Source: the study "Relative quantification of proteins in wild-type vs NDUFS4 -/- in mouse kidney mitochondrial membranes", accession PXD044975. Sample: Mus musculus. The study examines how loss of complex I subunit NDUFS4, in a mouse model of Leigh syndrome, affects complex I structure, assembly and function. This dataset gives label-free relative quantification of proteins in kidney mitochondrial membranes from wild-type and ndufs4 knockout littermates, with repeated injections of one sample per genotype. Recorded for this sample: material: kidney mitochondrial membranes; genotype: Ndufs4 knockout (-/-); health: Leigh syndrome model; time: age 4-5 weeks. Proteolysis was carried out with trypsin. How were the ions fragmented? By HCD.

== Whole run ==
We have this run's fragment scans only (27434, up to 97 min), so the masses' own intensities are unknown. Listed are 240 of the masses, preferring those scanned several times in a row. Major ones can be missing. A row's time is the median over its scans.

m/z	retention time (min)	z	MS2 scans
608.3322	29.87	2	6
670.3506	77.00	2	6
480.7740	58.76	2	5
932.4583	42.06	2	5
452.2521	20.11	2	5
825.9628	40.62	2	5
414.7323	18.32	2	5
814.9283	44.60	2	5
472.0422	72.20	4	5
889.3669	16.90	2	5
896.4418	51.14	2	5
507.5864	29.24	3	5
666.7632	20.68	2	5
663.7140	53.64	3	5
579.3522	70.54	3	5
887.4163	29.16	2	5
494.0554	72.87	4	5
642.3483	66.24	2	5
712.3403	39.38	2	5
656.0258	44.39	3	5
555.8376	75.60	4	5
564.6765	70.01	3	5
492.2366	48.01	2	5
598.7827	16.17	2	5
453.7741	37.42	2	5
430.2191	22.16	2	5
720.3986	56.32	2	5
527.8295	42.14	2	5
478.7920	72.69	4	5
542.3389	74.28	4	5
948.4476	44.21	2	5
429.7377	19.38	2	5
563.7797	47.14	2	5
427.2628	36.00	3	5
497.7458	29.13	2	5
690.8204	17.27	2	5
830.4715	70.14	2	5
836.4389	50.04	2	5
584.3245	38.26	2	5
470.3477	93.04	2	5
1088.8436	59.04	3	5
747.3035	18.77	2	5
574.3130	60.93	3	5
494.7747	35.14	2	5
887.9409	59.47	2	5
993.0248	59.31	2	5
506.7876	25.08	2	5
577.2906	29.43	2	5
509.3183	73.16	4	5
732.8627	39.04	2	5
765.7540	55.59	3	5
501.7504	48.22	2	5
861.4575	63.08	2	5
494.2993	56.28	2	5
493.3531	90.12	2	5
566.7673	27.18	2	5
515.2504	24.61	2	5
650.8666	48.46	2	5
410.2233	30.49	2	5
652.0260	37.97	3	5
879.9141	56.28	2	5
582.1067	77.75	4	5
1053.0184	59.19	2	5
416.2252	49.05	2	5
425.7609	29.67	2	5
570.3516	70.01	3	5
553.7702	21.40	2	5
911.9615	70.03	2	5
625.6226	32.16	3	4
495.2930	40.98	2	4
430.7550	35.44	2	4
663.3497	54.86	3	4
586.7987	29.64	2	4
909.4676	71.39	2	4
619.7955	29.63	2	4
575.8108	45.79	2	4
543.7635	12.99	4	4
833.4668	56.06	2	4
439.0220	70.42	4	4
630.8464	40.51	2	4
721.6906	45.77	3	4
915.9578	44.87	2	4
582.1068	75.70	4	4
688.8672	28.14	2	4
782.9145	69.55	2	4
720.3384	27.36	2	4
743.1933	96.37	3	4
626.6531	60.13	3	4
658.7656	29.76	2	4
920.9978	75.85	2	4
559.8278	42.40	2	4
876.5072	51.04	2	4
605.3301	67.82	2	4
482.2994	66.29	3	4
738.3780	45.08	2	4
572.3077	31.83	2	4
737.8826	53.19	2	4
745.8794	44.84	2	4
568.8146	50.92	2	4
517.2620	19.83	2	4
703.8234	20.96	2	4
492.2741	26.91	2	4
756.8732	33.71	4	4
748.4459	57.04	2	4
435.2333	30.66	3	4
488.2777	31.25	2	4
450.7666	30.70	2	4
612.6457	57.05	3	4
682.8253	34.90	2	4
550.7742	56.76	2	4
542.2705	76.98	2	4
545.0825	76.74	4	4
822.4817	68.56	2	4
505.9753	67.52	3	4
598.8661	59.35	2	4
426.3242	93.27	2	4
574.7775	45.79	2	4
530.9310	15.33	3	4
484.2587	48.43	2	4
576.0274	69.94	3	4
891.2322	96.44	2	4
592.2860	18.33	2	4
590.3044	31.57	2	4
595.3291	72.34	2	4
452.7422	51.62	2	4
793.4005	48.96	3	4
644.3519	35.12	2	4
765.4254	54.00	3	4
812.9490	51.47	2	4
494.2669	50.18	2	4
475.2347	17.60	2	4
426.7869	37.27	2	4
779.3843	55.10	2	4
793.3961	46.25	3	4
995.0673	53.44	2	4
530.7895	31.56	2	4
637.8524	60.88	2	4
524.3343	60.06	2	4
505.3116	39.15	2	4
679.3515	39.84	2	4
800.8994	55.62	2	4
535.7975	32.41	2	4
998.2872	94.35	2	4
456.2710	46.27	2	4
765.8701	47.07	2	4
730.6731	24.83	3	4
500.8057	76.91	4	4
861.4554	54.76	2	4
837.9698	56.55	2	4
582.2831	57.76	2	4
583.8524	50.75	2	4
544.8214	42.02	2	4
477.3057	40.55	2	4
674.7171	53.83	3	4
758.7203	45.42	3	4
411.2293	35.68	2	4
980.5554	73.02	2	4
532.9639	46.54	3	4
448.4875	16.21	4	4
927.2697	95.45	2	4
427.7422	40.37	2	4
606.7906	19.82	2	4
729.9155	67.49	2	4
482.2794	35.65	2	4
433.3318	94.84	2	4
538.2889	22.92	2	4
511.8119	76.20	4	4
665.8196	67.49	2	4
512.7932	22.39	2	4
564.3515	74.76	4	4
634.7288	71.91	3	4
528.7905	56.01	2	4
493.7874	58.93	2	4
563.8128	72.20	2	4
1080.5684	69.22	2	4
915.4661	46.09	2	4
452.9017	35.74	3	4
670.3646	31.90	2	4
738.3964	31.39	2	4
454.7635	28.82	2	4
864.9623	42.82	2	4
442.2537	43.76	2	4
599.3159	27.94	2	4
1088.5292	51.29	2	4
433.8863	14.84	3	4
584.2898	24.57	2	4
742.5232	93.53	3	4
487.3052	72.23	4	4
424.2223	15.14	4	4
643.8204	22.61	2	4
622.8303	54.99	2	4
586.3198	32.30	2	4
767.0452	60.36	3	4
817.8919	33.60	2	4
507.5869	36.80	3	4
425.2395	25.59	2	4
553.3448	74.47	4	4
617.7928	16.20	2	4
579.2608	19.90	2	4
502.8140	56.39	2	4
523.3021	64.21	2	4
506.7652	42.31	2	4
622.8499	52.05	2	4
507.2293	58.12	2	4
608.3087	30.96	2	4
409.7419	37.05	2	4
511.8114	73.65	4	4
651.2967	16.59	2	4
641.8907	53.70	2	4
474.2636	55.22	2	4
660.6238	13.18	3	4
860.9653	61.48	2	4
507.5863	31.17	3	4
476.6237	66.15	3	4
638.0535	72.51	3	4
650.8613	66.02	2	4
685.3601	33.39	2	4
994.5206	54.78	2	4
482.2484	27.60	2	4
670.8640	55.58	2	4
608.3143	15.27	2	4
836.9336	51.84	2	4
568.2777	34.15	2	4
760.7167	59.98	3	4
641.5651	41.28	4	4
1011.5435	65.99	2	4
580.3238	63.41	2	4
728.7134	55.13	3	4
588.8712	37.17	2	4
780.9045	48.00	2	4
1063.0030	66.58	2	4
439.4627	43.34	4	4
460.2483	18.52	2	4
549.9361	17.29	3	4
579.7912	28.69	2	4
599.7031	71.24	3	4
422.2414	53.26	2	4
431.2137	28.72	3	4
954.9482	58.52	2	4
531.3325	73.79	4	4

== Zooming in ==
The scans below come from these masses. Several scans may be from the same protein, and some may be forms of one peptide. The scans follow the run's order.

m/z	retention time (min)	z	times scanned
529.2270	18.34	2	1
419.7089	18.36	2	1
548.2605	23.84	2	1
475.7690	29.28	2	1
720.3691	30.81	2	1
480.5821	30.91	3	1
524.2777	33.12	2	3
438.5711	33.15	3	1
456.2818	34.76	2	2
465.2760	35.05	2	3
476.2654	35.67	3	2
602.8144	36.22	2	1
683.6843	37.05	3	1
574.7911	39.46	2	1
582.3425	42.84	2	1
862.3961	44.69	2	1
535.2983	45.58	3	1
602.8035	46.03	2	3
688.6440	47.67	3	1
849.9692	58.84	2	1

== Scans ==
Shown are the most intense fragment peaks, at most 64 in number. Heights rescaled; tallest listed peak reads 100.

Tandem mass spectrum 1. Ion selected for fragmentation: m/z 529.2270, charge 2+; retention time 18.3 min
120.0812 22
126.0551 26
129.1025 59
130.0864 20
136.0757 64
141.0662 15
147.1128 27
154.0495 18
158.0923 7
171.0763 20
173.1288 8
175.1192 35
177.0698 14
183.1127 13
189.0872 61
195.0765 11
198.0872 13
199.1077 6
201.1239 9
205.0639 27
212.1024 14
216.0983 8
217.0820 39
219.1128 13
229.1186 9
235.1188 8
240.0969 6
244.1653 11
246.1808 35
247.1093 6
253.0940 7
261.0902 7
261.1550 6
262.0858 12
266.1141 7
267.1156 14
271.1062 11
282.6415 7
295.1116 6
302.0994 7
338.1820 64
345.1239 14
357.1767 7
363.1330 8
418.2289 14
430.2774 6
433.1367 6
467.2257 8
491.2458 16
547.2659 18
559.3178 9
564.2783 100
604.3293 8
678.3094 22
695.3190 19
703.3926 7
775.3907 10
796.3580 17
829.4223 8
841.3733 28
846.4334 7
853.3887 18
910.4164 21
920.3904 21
Identified fragments: 175.1192 -> y1 +R, 338.1820 -> y2 +Y, 467.2257 -> y3 +E, 564.2783 -> y4 +P, 282.6415 -> y4^2+, 695.3190 -> y5 +M, 853.3887 -> y7 +GT, 910.4164 -> y8 +G, 205.0639 -> b2 +M[Oxidation]G, 262.0858 -> b3 +G, 363.1330 -> b4 +T, 158.0923 -> y1-17, 141.0662 -> b2-64, 198.0872 -> b3-64, 345.1239 -> b4-18, 177.0698 -> a2, 216.0983 -> GGT internal, 136.0757 -> Imm-Y
Best match: M[Oxidation]GGTMPEYR (prob. 0.99)
From: Glycine N-acyltransferase (Glyat, Q91XE0)

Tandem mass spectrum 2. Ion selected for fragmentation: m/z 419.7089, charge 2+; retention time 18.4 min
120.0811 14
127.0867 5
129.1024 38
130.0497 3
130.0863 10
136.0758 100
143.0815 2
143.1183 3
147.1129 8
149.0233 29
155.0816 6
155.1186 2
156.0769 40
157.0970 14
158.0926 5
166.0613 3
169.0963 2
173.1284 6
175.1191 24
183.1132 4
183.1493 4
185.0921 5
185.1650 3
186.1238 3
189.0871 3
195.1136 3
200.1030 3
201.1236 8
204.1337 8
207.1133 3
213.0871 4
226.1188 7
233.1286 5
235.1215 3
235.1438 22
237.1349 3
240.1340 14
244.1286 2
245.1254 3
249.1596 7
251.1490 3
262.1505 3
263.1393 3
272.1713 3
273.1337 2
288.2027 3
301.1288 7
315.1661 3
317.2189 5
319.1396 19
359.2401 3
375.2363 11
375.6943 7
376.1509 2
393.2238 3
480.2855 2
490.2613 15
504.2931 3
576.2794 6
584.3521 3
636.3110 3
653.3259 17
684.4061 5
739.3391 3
Identified fragments: 156.0769 -> y1 +H, 319.1396 -> y2 +Y, 576.2794 -> y5 +GTV, 739.3391 -> y6 +Y, 263.1393 -> b2 +VY, 301.1288 -> y2-18, 245.1254 -> b2-18, 235.1438 -> a2, 136.0758 -> Imm-Y
Best match: VYGTVYH (prob. 0.90)
From: Glycine N-acyltransferase (Glyat, Q91XE0)

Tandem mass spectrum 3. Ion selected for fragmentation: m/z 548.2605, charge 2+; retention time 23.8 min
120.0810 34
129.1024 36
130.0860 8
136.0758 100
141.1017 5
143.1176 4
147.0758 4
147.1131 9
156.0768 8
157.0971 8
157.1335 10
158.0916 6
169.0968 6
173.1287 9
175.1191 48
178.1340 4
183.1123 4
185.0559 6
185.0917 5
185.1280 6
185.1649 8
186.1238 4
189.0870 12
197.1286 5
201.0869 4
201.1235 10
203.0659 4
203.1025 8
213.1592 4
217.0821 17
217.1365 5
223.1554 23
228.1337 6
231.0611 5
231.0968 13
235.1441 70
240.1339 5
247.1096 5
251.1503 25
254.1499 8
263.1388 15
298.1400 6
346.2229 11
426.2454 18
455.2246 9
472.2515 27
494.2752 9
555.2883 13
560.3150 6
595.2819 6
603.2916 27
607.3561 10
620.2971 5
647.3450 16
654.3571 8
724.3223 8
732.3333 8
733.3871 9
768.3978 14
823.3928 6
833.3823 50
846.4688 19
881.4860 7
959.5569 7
Identified fragments: 175.1191 -> y1 +R, 472.2515 -> y4 +PAE, 603.2916 -> y5 +M, 732.3333 -> y6 +E, 833.3823 -> y7 +T, 263.1388 -> b2 +YV, 158.0916 -> y1-17, 455.2246 -> y4-17, 235.1441 -> a2, 141.1017 -> PA-28 internal, 169.0968 -> PA internal, 173.1287 -> VT-28 internal, 183.1123 -> VT-18 internal, 201.0869 -> AE internal, 201.1235 -> VT internal, 203.1025 -> TE-28 internal, 231.0968 -> TE internal, 298.1400 -> PAE internal, 136.0758 -> Imm-Y
Best match: YVTEMPAER (prob. 0.99)
From: Short-chain specific acyl-CoA dehydrogenase, mitochondrial (Acads, Q07417)

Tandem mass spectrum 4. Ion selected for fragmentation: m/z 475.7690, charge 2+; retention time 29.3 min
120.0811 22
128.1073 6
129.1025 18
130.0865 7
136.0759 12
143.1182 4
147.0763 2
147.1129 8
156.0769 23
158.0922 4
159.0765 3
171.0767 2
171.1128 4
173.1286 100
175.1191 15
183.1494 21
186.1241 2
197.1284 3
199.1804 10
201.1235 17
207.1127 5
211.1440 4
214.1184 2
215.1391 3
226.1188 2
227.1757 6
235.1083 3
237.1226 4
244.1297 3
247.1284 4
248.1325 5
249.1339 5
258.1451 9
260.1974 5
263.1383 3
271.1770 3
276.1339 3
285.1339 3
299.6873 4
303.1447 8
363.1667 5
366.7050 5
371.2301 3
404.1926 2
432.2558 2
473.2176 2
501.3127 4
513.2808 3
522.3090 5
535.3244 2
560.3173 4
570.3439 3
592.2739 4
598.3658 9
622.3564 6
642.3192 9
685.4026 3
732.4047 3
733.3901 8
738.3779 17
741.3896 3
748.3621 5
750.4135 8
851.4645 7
Identified fragments: 147.1129 -> y1 +K, 260.1974 -> y2 +I, 535.3244 -> y4 +FQ, 622.3564 -> y5 +S, 750.4135 -> y6 +Q, 432.2558 -> y7^2+ +I, 201.1235 -> b2 +SI, 129.1025 -> y1-18, 130.0865 -> y1-17, 371.2301 -> y3-17, 732.4047 -> y6-18, 733.3901 -> y6-17, 366.7050 -> y6-18^2+, 173.1286 -> a2, 207.1127 -> SF-28 internal, 235.1083 -> SF internal, 276.1339 -> FQ internal, 363.1667 -> QSF internal, 120.0811 -> Imm-F
Best match: SIQSFQIK (prob. 0.99)
From: Glycine N-acyltransferase (Glyat, Q91XE0)

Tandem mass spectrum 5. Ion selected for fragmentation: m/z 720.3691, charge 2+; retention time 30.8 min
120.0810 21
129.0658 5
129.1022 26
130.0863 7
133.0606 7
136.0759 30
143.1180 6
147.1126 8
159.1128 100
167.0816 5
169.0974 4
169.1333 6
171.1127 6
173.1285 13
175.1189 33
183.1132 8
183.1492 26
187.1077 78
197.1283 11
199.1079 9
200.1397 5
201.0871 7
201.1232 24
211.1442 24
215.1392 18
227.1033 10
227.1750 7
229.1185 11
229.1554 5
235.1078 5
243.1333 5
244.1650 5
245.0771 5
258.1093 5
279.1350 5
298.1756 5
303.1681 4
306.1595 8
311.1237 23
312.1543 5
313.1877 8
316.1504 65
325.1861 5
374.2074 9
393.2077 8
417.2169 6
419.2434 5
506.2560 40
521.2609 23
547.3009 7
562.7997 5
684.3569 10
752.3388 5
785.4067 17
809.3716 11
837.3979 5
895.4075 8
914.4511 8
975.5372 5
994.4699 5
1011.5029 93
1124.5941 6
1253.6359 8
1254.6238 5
Identified fragments: 175.1189 -> y1 +R, 419.2434 -> y3 +ML, 547.3009 -> y4 +Q, 684.3569 -> y5 +H, 785.4067 -> y6 +T, 393.2077 -> y6^2+, 914.4511 -> y7 +E, 1011.5029 -> y8 +P, 506.2560 -> y8^2+, 1124.5941 -> y9 +L, 562.7997 -> y9^2+, 1253.6359 -> y10 +E, 187.1077 -> b2 +SV, 316.1504 -> b3 +E, 994.4699 -> y8-17, 169.0974 -> b2-18, 159.1128 -> a2, 183.1492 -> LP-28 internal, 199.1079 -> PE-28 internal, 201.1232 -> VE-28 internal, 211.1442 -> LP internal, 215.1392 -> EL-28 internal, 227.1033 -> PE internal, 229.1185 -> VE internal, 243.1333 -> EL internal
Best match: SVELPETHQMLR (prob. 0.99)
From: Short-chain specific acyl-CoA dehydrogenase, mitochondrial (Acads, Q07417)

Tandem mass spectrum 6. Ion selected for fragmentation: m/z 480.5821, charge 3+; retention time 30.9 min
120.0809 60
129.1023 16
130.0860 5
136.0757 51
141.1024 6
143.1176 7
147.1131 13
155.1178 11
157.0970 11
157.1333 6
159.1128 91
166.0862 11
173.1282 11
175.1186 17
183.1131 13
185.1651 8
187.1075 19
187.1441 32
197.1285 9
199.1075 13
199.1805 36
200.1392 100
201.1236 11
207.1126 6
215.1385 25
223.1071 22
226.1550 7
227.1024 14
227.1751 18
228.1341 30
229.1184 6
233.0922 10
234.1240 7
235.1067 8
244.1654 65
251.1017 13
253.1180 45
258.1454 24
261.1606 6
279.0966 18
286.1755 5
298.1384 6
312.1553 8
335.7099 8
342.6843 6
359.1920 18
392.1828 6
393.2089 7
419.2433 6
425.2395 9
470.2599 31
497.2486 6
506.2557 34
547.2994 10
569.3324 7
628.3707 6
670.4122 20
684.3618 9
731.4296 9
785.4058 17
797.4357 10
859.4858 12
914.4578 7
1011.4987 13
Same neutral mass as scan 5, at another charge and at about the same time. The peaks in common include that scan's y3, y4, y5, y6, y6^2+, y7, y8 and y8^2+.
Identified fragments: 175.1186 -> y1 +R, 419.2433 -> y3 +ML, 547.2994 -> y4 +Q, 684.3618 -> y5 +H, 342.6843 -> y5^2+, 785.4058 -> y6 +T, 393.2089 -> y6^2+, 914.4578 -> y7 +E, 1011.4987 -> y8 +P, 506.2557 -> y8^2+, 187.1075 -> b2 +SV, 497.2486 -> y8-18^2+, 298.1384 -> b3-18, 159.1128 -> a2
Best match: SVELPETHQMLR (prob. 0.99)
From: Short-chain specific acyl-CoA dehydrogenase, mitochondrial (Acads, Q07417)

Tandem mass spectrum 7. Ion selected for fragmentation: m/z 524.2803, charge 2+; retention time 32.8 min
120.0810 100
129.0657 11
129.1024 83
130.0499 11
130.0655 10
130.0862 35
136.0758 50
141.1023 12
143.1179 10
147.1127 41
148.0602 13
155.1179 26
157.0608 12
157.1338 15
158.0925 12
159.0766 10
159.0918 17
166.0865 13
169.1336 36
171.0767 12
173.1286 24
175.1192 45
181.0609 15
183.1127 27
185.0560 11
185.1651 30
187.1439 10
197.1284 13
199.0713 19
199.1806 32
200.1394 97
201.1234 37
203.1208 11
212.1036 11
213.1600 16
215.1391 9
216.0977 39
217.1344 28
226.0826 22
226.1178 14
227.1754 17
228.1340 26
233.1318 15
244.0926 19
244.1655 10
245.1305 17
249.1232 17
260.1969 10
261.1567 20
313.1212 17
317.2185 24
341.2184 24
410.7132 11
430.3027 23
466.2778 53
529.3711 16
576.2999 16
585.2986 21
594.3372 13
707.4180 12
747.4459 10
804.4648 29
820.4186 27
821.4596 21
Identified fragments: 147.1127 -> y1 +K, 260.1969 -> y2 +L, 317.2185 -> y3 +G, 430.3027 -> y4 +L, 529.3711 -> y5 +V, 747.4459 -> y7 +SM, 804.4648 -> y8 +G, 244.0926 -> b2 +NE, 129.1024 -> y1-18, 130.0862 -> y1-17, 226.0826 -> b2-18, 216.0977 -> a2
Best match: NEGSMVLGLK (prob. 0.99)
From: Sorting and assembly machinery component 50 homolog (Samm50, Q8BGH2)

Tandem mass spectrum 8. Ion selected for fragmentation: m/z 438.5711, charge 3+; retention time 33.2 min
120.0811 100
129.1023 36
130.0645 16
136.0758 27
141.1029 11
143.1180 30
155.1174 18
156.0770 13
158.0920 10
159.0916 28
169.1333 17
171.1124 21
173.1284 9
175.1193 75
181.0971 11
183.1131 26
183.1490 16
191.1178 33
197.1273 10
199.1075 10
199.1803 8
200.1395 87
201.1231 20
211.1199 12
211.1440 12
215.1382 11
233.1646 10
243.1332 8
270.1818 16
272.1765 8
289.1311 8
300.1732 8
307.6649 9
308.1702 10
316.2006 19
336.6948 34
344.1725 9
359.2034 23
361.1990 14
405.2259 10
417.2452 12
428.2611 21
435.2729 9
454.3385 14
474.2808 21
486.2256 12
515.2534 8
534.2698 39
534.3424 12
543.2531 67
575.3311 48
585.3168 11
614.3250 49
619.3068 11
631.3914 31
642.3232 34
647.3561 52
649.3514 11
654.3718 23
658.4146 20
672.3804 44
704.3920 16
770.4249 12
Identified fragments: 175.1193 -> y1 +R, 361.1990 -> y2 +W, 474.2808 -> y3 +L, 575.3311 -> y4 +T, 672.3804 -> y5 +P, 336.6948 -> y5^2+, 486.2256 -> b4, 543.2531 -> b5 +G, 642.3232 -> b6 +V, 158.0920 -> y1-17, 344.1725 -> y2-17, 654.3718 -> y5-18, 211.1199 -> b2-17, 614.3250 -> a6, 159.0916 -> Imm-W
Best match: AREEGVPTLWR (prob. 0.99)
From: Mitochondrial 2-oxoglutarate/malate carrier protein (Slc25a11, Q9CR62)

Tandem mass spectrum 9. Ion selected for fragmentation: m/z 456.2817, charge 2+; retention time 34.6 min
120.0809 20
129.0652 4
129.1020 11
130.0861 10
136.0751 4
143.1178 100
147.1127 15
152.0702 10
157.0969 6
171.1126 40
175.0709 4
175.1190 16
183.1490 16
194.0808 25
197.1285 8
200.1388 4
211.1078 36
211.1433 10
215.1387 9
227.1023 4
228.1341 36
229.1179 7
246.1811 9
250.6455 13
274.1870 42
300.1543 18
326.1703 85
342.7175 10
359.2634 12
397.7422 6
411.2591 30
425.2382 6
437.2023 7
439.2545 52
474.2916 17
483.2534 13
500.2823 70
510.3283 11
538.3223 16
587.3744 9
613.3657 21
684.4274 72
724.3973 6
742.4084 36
Identified fragments: 147.1127 -> y1 +K, 246.1811 -> y2 +V, 359.2634 -> y3 +L, 474.2916 -> y4 +D, 587.3744 -> y5 +L, 684.4274 -> y6 +P, 342.7175 -> y6^2+, 228.1341 -> b2 +VQ, 129.1020 -> y1-18, 130.0861 -> y1-17, 397.7422 -> y7-18^2+, 211.1078 -> b2-17, 200.1388 -> a2, 326.1703 -> PLD internal, 439.2545 -> PLDL internal, 538.3223 -> PLDLV internal
Best match: VQPLDLVK (prob. 0.99)
From: Mitochondrial 2-oxoglutarate/malate carrier protein (Slc25a11, Q9CR62)

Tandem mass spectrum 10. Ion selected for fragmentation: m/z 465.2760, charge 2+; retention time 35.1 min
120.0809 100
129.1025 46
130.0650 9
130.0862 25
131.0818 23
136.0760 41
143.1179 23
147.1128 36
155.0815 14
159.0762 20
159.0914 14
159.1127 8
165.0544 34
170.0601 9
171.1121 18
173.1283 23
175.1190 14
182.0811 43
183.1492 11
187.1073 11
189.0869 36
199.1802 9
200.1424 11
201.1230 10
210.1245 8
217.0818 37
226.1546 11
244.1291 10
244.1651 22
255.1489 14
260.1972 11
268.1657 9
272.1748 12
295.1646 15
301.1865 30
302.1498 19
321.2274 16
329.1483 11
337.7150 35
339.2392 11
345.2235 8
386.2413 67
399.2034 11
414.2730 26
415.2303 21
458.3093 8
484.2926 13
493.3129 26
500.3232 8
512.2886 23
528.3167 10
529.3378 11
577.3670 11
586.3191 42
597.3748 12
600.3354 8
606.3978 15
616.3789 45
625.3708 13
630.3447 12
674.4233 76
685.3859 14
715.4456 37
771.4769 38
Identified fragments: 147.1128 -> y1 +K, 260.1972 -> y2 +L, 577.3670 -> y5 +GFL, 674.4233 -> y6 +P, 337.7150 -> y6^2+, 771.4769 -> y7 +P, 386.2413 -> y7^2+, 159.0762 -> b2 +GT, 129.1025 -> y1-18, 130.0862 -> y1-17, 131.0818 -> a2, 302.1498 -> PGF internal, 399.2034 -> PPGF internal, 415.2303 -> PGFL internal, 512.2886 -> PPGFL internal, 528.3167 -> PGFLL internal, 625.3708 -> PPGFLL internal, 120.0809 -> Imm-F
Best match: GTPPGFLLK (prob. 0.99)
From: Mitochondrial 2-oxoglutarate/malate carrier protein (Slc25a11, Q9CR62)

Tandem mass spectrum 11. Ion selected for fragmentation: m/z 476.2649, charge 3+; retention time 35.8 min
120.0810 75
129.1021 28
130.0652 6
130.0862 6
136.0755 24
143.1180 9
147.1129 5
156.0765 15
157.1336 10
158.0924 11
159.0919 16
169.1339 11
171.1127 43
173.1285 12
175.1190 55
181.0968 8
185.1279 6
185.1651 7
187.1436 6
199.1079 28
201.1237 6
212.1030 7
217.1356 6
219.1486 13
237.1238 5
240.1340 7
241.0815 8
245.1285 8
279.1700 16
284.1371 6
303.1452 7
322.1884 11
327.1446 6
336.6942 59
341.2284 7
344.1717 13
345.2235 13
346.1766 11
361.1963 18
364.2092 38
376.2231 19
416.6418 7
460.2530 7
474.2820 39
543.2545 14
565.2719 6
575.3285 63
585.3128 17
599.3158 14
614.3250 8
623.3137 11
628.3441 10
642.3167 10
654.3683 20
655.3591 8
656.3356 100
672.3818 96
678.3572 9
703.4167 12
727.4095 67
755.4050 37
Relative to scan 8, this peptide measures about 113.08 Da heavier. Recurring here: that scan's y1, y2, y3, y4, y5 and y5^2+. Moved by the same mass: that scan's b4 to 599.3158 (b5 here), b5 to 656.3356 (b6 here), b6 to 755.4050 (b7 here).
Identified fragments: 175.1190 -> y1 +R, 361.1963 -> y2 +W, 474.2820 -> y3 +L, 575.3285 -> y4 +T, 672.3818 -> y5 +P, 336.6942 -> y5^2+, 185.1279 -> b2 +IA, 341.2284 -> b3 +R, 599.3158 -> b5 +EE, 656.3356 -> b6 +G, 755.4050 -> b7 +V, 158.0924 -> y1-17, 344.1717 -> y2-17, 654.3683 -> y5-18, 655.3591 -> y5-17, 157.1336 -> a2, 628.3441 -> a6, 727.4095 -> a7, 171.1127 -> PT-28 internal, 181.0968 -> PT-18 internal, 199.1079 -> PT internal, 159.0919 -> Imm-W
Best match: IAREEGVPTLWR (prob. 0.99)
From: Mitochondrial 2-oxoglutarate/malate carrier protein (Slc25a11, Q9CR62)

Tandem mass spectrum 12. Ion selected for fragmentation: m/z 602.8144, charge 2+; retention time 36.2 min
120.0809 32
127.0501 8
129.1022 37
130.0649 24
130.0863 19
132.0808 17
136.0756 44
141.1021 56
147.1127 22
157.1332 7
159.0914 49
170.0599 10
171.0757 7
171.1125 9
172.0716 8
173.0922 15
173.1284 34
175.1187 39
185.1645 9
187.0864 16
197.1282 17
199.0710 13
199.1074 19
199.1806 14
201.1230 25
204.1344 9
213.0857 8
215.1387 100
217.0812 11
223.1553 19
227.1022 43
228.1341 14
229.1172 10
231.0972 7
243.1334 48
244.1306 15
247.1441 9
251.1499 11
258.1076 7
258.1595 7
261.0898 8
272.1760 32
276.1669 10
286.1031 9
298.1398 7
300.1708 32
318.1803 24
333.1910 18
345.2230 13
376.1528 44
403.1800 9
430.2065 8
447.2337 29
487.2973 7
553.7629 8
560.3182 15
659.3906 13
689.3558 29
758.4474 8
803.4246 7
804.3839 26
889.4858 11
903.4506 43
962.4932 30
Identified fragments: 147.1127 -> y1 +K, 333.1910 -> y2 +W, 447.2337 -> y3 +N, 560.3182 -> y4 +I, 659.3906 -> y5 +V, 962.4932 -> y8 +SSE, 243.1334 -> b2 +LE, 129.1022 -> y1-18, 130.0863 -> y1-17, 430.2065 -> y3-17, 215.1387 -> a2, 403.1800 -> SSEV internal, 159.0914 -> Imm-W
Best match: LESSEVINWK (prob. 0.99)
From: Glycine N-acyltransferase (Glyat, Q91XE0)

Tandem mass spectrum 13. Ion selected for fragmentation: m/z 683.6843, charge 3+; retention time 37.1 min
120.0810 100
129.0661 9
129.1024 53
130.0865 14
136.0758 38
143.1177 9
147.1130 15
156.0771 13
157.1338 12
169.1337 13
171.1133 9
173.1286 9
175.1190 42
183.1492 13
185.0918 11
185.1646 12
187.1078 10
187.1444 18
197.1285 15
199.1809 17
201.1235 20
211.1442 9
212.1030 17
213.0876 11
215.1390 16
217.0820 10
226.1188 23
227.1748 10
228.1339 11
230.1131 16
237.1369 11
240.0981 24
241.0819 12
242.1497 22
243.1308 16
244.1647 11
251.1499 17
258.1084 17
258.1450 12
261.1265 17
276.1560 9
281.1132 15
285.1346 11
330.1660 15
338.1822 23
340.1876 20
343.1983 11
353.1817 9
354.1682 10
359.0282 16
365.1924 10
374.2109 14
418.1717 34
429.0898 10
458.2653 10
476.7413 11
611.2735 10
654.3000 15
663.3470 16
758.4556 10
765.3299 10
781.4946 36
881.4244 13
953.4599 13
Identified fragments: 281.1132 -> y2 +FD, 418.1717 -> y3 +H, 654.3000 -> y5 +HV, 881.4244 -> y7 +VQ, 258.1084 -> b2 +QE, 765.3299 -> y6-17, 240.0981 -> b2-18, 241.0819 -> b2-17, 353.1817 -> b3-18, 354.1682 -> b3-17, 953.4599 -> b8-17, 476.7413 -> b8-18^2+, 230.1131 -> a2, 343.1983 -> a3, 365.1924 -> VQH internal, 120.0810 -> Imm-F
Best match: QEILENKDVVVQHVHFD (prob. 0.90)
From: Sorting and assembly machinery component 50 homolog (Samm50, Q8BGH2)

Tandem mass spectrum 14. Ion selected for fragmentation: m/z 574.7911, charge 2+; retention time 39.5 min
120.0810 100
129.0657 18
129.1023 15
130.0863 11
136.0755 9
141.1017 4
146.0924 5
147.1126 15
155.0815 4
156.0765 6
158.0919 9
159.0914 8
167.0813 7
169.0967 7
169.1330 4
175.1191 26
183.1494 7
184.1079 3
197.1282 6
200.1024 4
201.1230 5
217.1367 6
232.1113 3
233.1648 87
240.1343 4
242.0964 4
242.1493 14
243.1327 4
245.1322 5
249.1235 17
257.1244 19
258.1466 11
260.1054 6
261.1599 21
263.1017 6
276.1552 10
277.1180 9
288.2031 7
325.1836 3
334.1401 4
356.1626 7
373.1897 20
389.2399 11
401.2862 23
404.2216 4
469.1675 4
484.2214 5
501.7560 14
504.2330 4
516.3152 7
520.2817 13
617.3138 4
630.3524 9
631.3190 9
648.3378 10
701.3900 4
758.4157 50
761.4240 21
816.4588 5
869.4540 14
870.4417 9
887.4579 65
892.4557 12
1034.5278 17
Identified fragments: 147.1126 -> y1 +K, 276.1552 -> y2 +E, 389.2399 -> y3 +L, 520.2817 -> y4 +M, 648.3378 -> y5 +Q, 761.4240 -> y6 +L, 892.4557 -> y7 +M, 129.0657 -> b2 +GA, 257.1244 -> b3 +Q, 129.1023 -> y1-18, 130.0863 -> y1-17, 258.1466 -> y2-18, 501.7560 -> y8-18^2+, 484.2214 -> b5-17, 373.1897 -> QML internal, 504.2330 -> MLQM internal
Best match: GAQMLQMLEK (prob. 0.99)
From: Glycine N-acyltransferase (Glyat, Q91XE0)

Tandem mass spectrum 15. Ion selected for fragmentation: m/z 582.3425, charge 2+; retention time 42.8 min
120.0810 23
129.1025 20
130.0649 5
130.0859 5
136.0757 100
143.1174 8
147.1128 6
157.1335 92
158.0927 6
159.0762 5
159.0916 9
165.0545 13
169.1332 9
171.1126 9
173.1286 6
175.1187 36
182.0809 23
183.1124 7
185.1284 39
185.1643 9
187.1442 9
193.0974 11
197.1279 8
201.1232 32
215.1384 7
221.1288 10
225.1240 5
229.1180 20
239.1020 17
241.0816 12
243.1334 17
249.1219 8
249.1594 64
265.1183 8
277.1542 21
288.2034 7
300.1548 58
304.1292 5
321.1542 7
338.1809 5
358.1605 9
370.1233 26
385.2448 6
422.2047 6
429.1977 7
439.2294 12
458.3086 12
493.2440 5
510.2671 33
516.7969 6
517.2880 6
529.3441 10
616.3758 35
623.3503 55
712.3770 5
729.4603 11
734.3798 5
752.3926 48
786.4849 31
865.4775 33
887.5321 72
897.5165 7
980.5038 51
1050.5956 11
Identified fragments: 175.1187 -> y1 +R, 288.2034 -> y2 +L, 458.3086 -> y4 +GL, 529.3441 -> y5 +A, 616.3758 -> y6 +S, 729.4603 -> y7 +L, 786.4849 -> y8 +G, 887.5321 -> y9 +T, 1050.5956 -> y10 +Y, 277.1542 -> b2 +IY, 158.0927 -> y1-17, 516.7969 -> y10-18^2+, 517.2880 -> y10-17^2+, 249.1594 -> a2, 136.0757 -> Imm-Y
Best match: IYTGLSAGLLR (prob. 0.99)
From: Mitochondrial 2-oxoglutarate/malate carrier protein (Slc25a11, Q9CR62)

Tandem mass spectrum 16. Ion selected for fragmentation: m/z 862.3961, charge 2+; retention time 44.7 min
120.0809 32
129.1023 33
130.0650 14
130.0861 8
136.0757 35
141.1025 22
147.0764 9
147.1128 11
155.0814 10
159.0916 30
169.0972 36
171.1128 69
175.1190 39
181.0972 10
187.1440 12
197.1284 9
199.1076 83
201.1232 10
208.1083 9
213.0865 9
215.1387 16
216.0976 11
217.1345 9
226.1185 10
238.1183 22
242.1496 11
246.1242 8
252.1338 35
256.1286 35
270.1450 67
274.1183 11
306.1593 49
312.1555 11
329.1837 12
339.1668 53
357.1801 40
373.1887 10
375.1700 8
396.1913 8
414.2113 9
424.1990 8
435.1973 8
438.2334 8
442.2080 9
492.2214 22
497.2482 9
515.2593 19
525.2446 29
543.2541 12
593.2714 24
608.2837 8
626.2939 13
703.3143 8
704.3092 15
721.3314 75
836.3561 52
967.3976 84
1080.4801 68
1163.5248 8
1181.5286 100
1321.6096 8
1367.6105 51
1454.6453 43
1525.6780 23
Identified fragments: 175.1190 -> y1 +R, 306.1593 -> y2 +M, 435.1973 -> y3 +E, 492.2214 -> y4 +G, 593.2714 -> y5 +T, 721.3314 -> y6 +Q, 836.3561 -> y7 +D, 967.3976 -> y8 +M, 1080.4801 -> y9 +L, 1181.5286 -> y10 +T, 1367.6105 -> y11 +W, 1454.6453 -> y12 +S, 1525.6780 -> y13 +A, 199.1076 -> b2 +TP, 270.1450 -> b3 +A, 357.1801 -> b4 +S, 543.2541 -> b5 +W, 703.3143 -> y6-18, 704.3092 -> y6-17, 1163.5248 -> y10-18, 181.0972 -> b2-18, 252.1338 -> b3-18, 339.1668 -> b4-18, 525.2446 -> b5-18, 626.2939 -> b6-18, 171.1128 -> a2, 242.1496 -> a3, 329.1837 -> a4, 515.2593 -> a5, 141.1025 -> PA-28 internal, 169.0972 -> PA internal, 187.1440 -> TL-28 internal, 197.1284 -> TL-18 internal, 215.1387 -> TL internal, 238.1183 -> PAS-18 internal, 246.1242 -> SW-28 internal, 256.1286 -> PAS internal, 274.1183 -> SW internal, 442.2080 -> PASW internal, 159.0916 -> Imm-W
Best match: TPASWTLMDQTGEMR (prob. 0.99)
From: Glycine N-acyltransferase (Glyat, Q91XE0)

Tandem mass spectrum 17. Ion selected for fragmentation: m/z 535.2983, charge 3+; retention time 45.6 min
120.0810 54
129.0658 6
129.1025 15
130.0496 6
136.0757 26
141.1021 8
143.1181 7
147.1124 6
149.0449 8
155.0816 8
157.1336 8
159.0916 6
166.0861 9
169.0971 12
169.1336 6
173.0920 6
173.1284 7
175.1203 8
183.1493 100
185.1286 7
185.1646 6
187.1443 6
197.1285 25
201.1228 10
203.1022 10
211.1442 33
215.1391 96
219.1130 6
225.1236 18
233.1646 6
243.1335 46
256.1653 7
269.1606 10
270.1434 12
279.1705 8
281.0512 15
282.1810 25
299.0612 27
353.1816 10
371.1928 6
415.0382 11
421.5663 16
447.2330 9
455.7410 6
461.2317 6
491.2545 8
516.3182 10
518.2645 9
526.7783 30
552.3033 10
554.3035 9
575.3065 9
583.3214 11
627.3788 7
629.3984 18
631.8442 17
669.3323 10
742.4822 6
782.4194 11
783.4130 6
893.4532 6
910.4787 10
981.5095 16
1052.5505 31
Identified fragments: 269.1606 -> y2 +HL, 554.3035 -> y4 +RE, 669.3323 -> y5 +D, 782.4194 -> y6 +L, 910.4787 -> y7 +Q, 455.7410 -> y7^2+, 981.5095 -> y8 +A, 491.2545 -> y8^2+, 1052.5505 -> y9 +A, 526.7783 -> y9^2+, 583.3214 -> y10^2+ +I, 631.8442 -> y11^2+ +P, 421.5663 -> y11^3+, 243.1335 -> b2 +EL, 893.4532 -> y7-17, 447.2330 -> y7-17^2+, 518.2645 -> y9-17^2+, 225.1236 -> b2-18, 215.1391 -> a2, 256.1653 -> IAA internal, 282.1810 -> PIA internal
Best match: ELVPIAAQLDREHL (prob. 0.99)
From: Short-chain specific acyl-CoA dehydrogenase, mitochondrial (Acads, Q07417)

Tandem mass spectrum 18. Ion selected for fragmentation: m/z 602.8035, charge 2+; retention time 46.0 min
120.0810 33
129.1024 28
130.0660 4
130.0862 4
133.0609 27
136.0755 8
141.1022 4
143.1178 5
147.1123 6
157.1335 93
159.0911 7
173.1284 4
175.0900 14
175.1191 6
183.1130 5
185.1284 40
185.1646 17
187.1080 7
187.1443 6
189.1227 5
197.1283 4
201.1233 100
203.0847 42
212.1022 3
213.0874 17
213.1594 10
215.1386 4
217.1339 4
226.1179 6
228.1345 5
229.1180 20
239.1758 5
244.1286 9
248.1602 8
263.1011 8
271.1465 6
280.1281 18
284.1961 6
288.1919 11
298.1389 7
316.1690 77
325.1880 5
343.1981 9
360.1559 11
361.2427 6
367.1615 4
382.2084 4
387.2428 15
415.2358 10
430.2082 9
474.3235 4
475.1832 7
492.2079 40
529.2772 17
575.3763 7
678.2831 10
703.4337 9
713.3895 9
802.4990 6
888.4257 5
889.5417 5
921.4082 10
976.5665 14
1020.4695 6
Identified fragments: 133.0609 -> y1 +N, 280.1281 -> y2 +F, 492.2079 -> y4 +PD, 678.2831 -> y5 +W, 921.4082 -> y7 +DK, 1020.4695 -> y8 +V, 185.1284 -> b2 +AL, 284.1961 -> b3 +V, 713.3895 -> b6 +DKW, 263.1011 -> y2-17, 475.1832 -> y4-17, 157.1335 -> a2, 343.1981 -> VDK internal, 360.1559 -> PDF internal, 430.2082 -> DKW internal, 529.2772 -> VDKW internal, 120.0810 -> Imm-F, 159.0911 -> Imm-W
Best match: ALVDKWPDFN (prob. 0.99)
From: Glycine N-acyltransferase (Glyat, Q91XE0) (or a close relative)

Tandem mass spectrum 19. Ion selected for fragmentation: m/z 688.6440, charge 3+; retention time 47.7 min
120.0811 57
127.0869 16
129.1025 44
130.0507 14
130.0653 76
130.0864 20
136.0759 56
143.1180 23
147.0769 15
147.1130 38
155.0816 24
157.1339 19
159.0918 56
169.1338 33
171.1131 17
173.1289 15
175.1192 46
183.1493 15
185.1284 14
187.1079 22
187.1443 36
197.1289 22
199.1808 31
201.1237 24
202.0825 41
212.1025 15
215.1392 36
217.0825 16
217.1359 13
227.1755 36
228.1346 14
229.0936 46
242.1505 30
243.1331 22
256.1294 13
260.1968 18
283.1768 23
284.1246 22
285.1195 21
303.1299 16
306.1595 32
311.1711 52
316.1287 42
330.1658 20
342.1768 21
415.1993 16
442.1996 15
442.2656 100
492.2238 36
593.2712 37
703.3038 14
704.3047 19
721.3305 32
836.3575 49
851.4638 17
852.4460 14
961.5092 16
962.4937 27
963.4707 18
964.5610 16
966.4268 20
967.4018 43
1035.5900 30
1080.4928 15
Compared with scan 16, this peptide measures about 340.13 Da heavier. Recurring here: scan 16's y1, y2, y4, y5, y6, y7 and y8.
Identified fragments: 175.1192 -> y1 +R, 306.1595 -> y2 +M, 492.2238 -> y4 +GE, 593.2712 -> y5 +T, 721.3305 -> y6 +Q, 836.3575 -> y7 +D, 967.4018 -> y8 +M, 155.0816 -> b2 +GP, 284.1246 -> b3 +E, 704.3047 -> y6-17, 966.4268 -> b10-18, 127.0869 -> a2, 256.1294 -> a3, 159.0918 -> Imm-W
Best match: GPEGTPASWTLMDQTGEMR (prob. 0.99)
From: Glycine N-acyltransferase (Glyat, Q91XE0)

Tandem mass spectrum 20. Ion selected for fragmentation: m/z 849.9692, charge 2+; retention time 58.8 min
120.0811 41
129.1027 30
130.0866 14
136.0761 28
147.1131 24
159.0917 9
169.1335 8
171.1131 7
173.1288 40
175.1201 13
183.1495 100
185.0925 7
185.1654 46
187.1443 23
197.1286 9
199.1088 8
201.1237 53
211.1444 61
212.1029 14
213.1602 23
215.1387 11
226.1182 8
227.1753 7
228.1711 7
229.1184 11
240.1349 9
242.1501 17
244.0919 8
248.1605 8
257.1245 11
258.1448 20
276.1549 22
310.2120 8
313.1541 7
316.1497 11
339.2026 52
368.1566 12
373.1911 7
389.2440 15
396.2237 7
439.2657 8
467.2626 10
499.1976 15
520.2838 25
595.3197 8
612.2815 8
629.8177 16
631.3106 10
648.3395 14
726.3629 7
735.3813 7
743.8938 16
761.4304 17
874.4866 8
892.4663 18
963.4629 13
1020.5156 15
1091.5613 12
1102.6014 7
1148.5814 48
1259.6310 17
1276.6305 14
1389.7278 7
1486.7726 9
Relative to scan 14, this peptide measures about 550.36 Da heavier. The peaks in common include that scan's y1, y2, y3, y4, y5, y6 and y7.
Identified fragments: 147.1131 -> y1 +K, 276.1549 -> y2 +E, 389.2440 -> y3 +L, 520.2838 -> y4 +M, 648.3395 -> y5 +Q, 761.4304 -> y6 +L, 892.4663 -> y7 +M, 1020.5156 -> y8 +Q, 1091.5613 -> y9 +A, 1148.5814 -> y10 +G, 1276.6305 -> y11 +Q, 1389.7278 -> y12 +L, 1486.7726 -> y13 +P, 743.8938 -> y13^2+, 213.1602 -> b2 +IV, 310.2120 -> b3 +P, 129.1027 -> y1-18, 130.0866 -> y1-17, 258.1448 -> y2-18, 631.3106 -> y5-17, 1259.6310 -> y11-17, 629.8177 -> y11-18^2+, 735.3813 -> y13-17^2+, 185.1654 -> a2, 257.1245 -> QGA internal, 339.2026 -> PLQ internal, 373.1911 -> QML internal, 396.2237 -> PLQG internal, 467.2626 -> PLQGA internal, 595.3197 -> PLQGAQ internal
Best match: IVPLQGAQMLQMLEK (prob. 0.99)
From: Glycine N-acyltransferase (Glyat, Q91XE0)

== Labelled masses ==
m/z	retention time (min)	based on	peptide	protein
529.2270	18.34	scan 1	M[Oxidation]GGTMPEYR	Glyat
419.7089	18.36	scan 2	VYGTVYH	Glyat
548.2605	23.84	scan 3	YVTEMPAER	Acads
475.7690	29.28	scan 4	SIQSFQIK	Glyat
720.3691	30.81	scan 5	SVELPETHQMLR	Acads
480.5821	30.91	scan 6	SVELPETHQMLR	Acads
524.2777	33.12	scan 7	NEGSMVLGLK	Samm50
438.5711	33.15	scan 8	AREEGVPTLWR	Slc25a11
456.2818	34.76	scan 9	VQPLDLVK	Slc25a11
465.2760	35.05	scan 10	GTPPGFLLK	Slc25a11
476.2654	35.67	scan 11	IAREEGVPTLWR	Slc25a11
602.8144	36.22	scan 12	LESSEVINWK	Glyat
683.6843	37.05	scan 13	QEILENKDVVVQHVHFD	Samm50
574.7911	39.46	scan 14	GAQMLQMLEK	Glyat
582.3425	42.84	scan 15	IYTGLSAGLLR	Slc25a11
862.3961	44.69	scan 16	TPASWTLMDQTGEMR	Glyat
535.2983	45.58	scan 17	ELVPIAAQLDREHL	Acads
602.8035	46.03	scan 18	ALVDKWPDFN	Glyat (or a close relative)
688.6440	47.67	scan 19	GPEGTPASWTLMDQTGEMR	Glyat
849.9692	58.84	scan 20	IVPLQGAQMLQMLEK	Glyat

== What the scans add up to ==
- Scans 1, 2, 4, 12, 14, 16, 18, 19 and 20: 9 peptides of Glycine N-acyltransferase (Glyat, Q91XE0). These scans cover residues 2-16, 28-34, 45-54, 90-99, 120-127 and 211-238 of its 296 residues. 1 of the peptides could also come from a close relative.
- Scans 3, 5, 6 and 17: 3 peptides of Short-chain specific acyl-CoA dehydrogenase, mitochondrial (Acads, Q07417). These scans cover residues 31-42, 52-65 and 372-380 of its 412 residues.
- Scans 7 and 13: 2 peptides of Sorting and assembly machinery component 50 homolog (Samm50, Q8BGH2). These scans cover residues 37-53 and 139-148 of its 469 residues.
- Scans 8, 9, 10, 11 and 15: 5 peptides of Mitochondrial 2-oxoglutarate/malate carrier protein (Slc25a11, Q9CR62). These scans cover residues 39-46, 80-90, 114-122 and 171-182 of its 314 residues.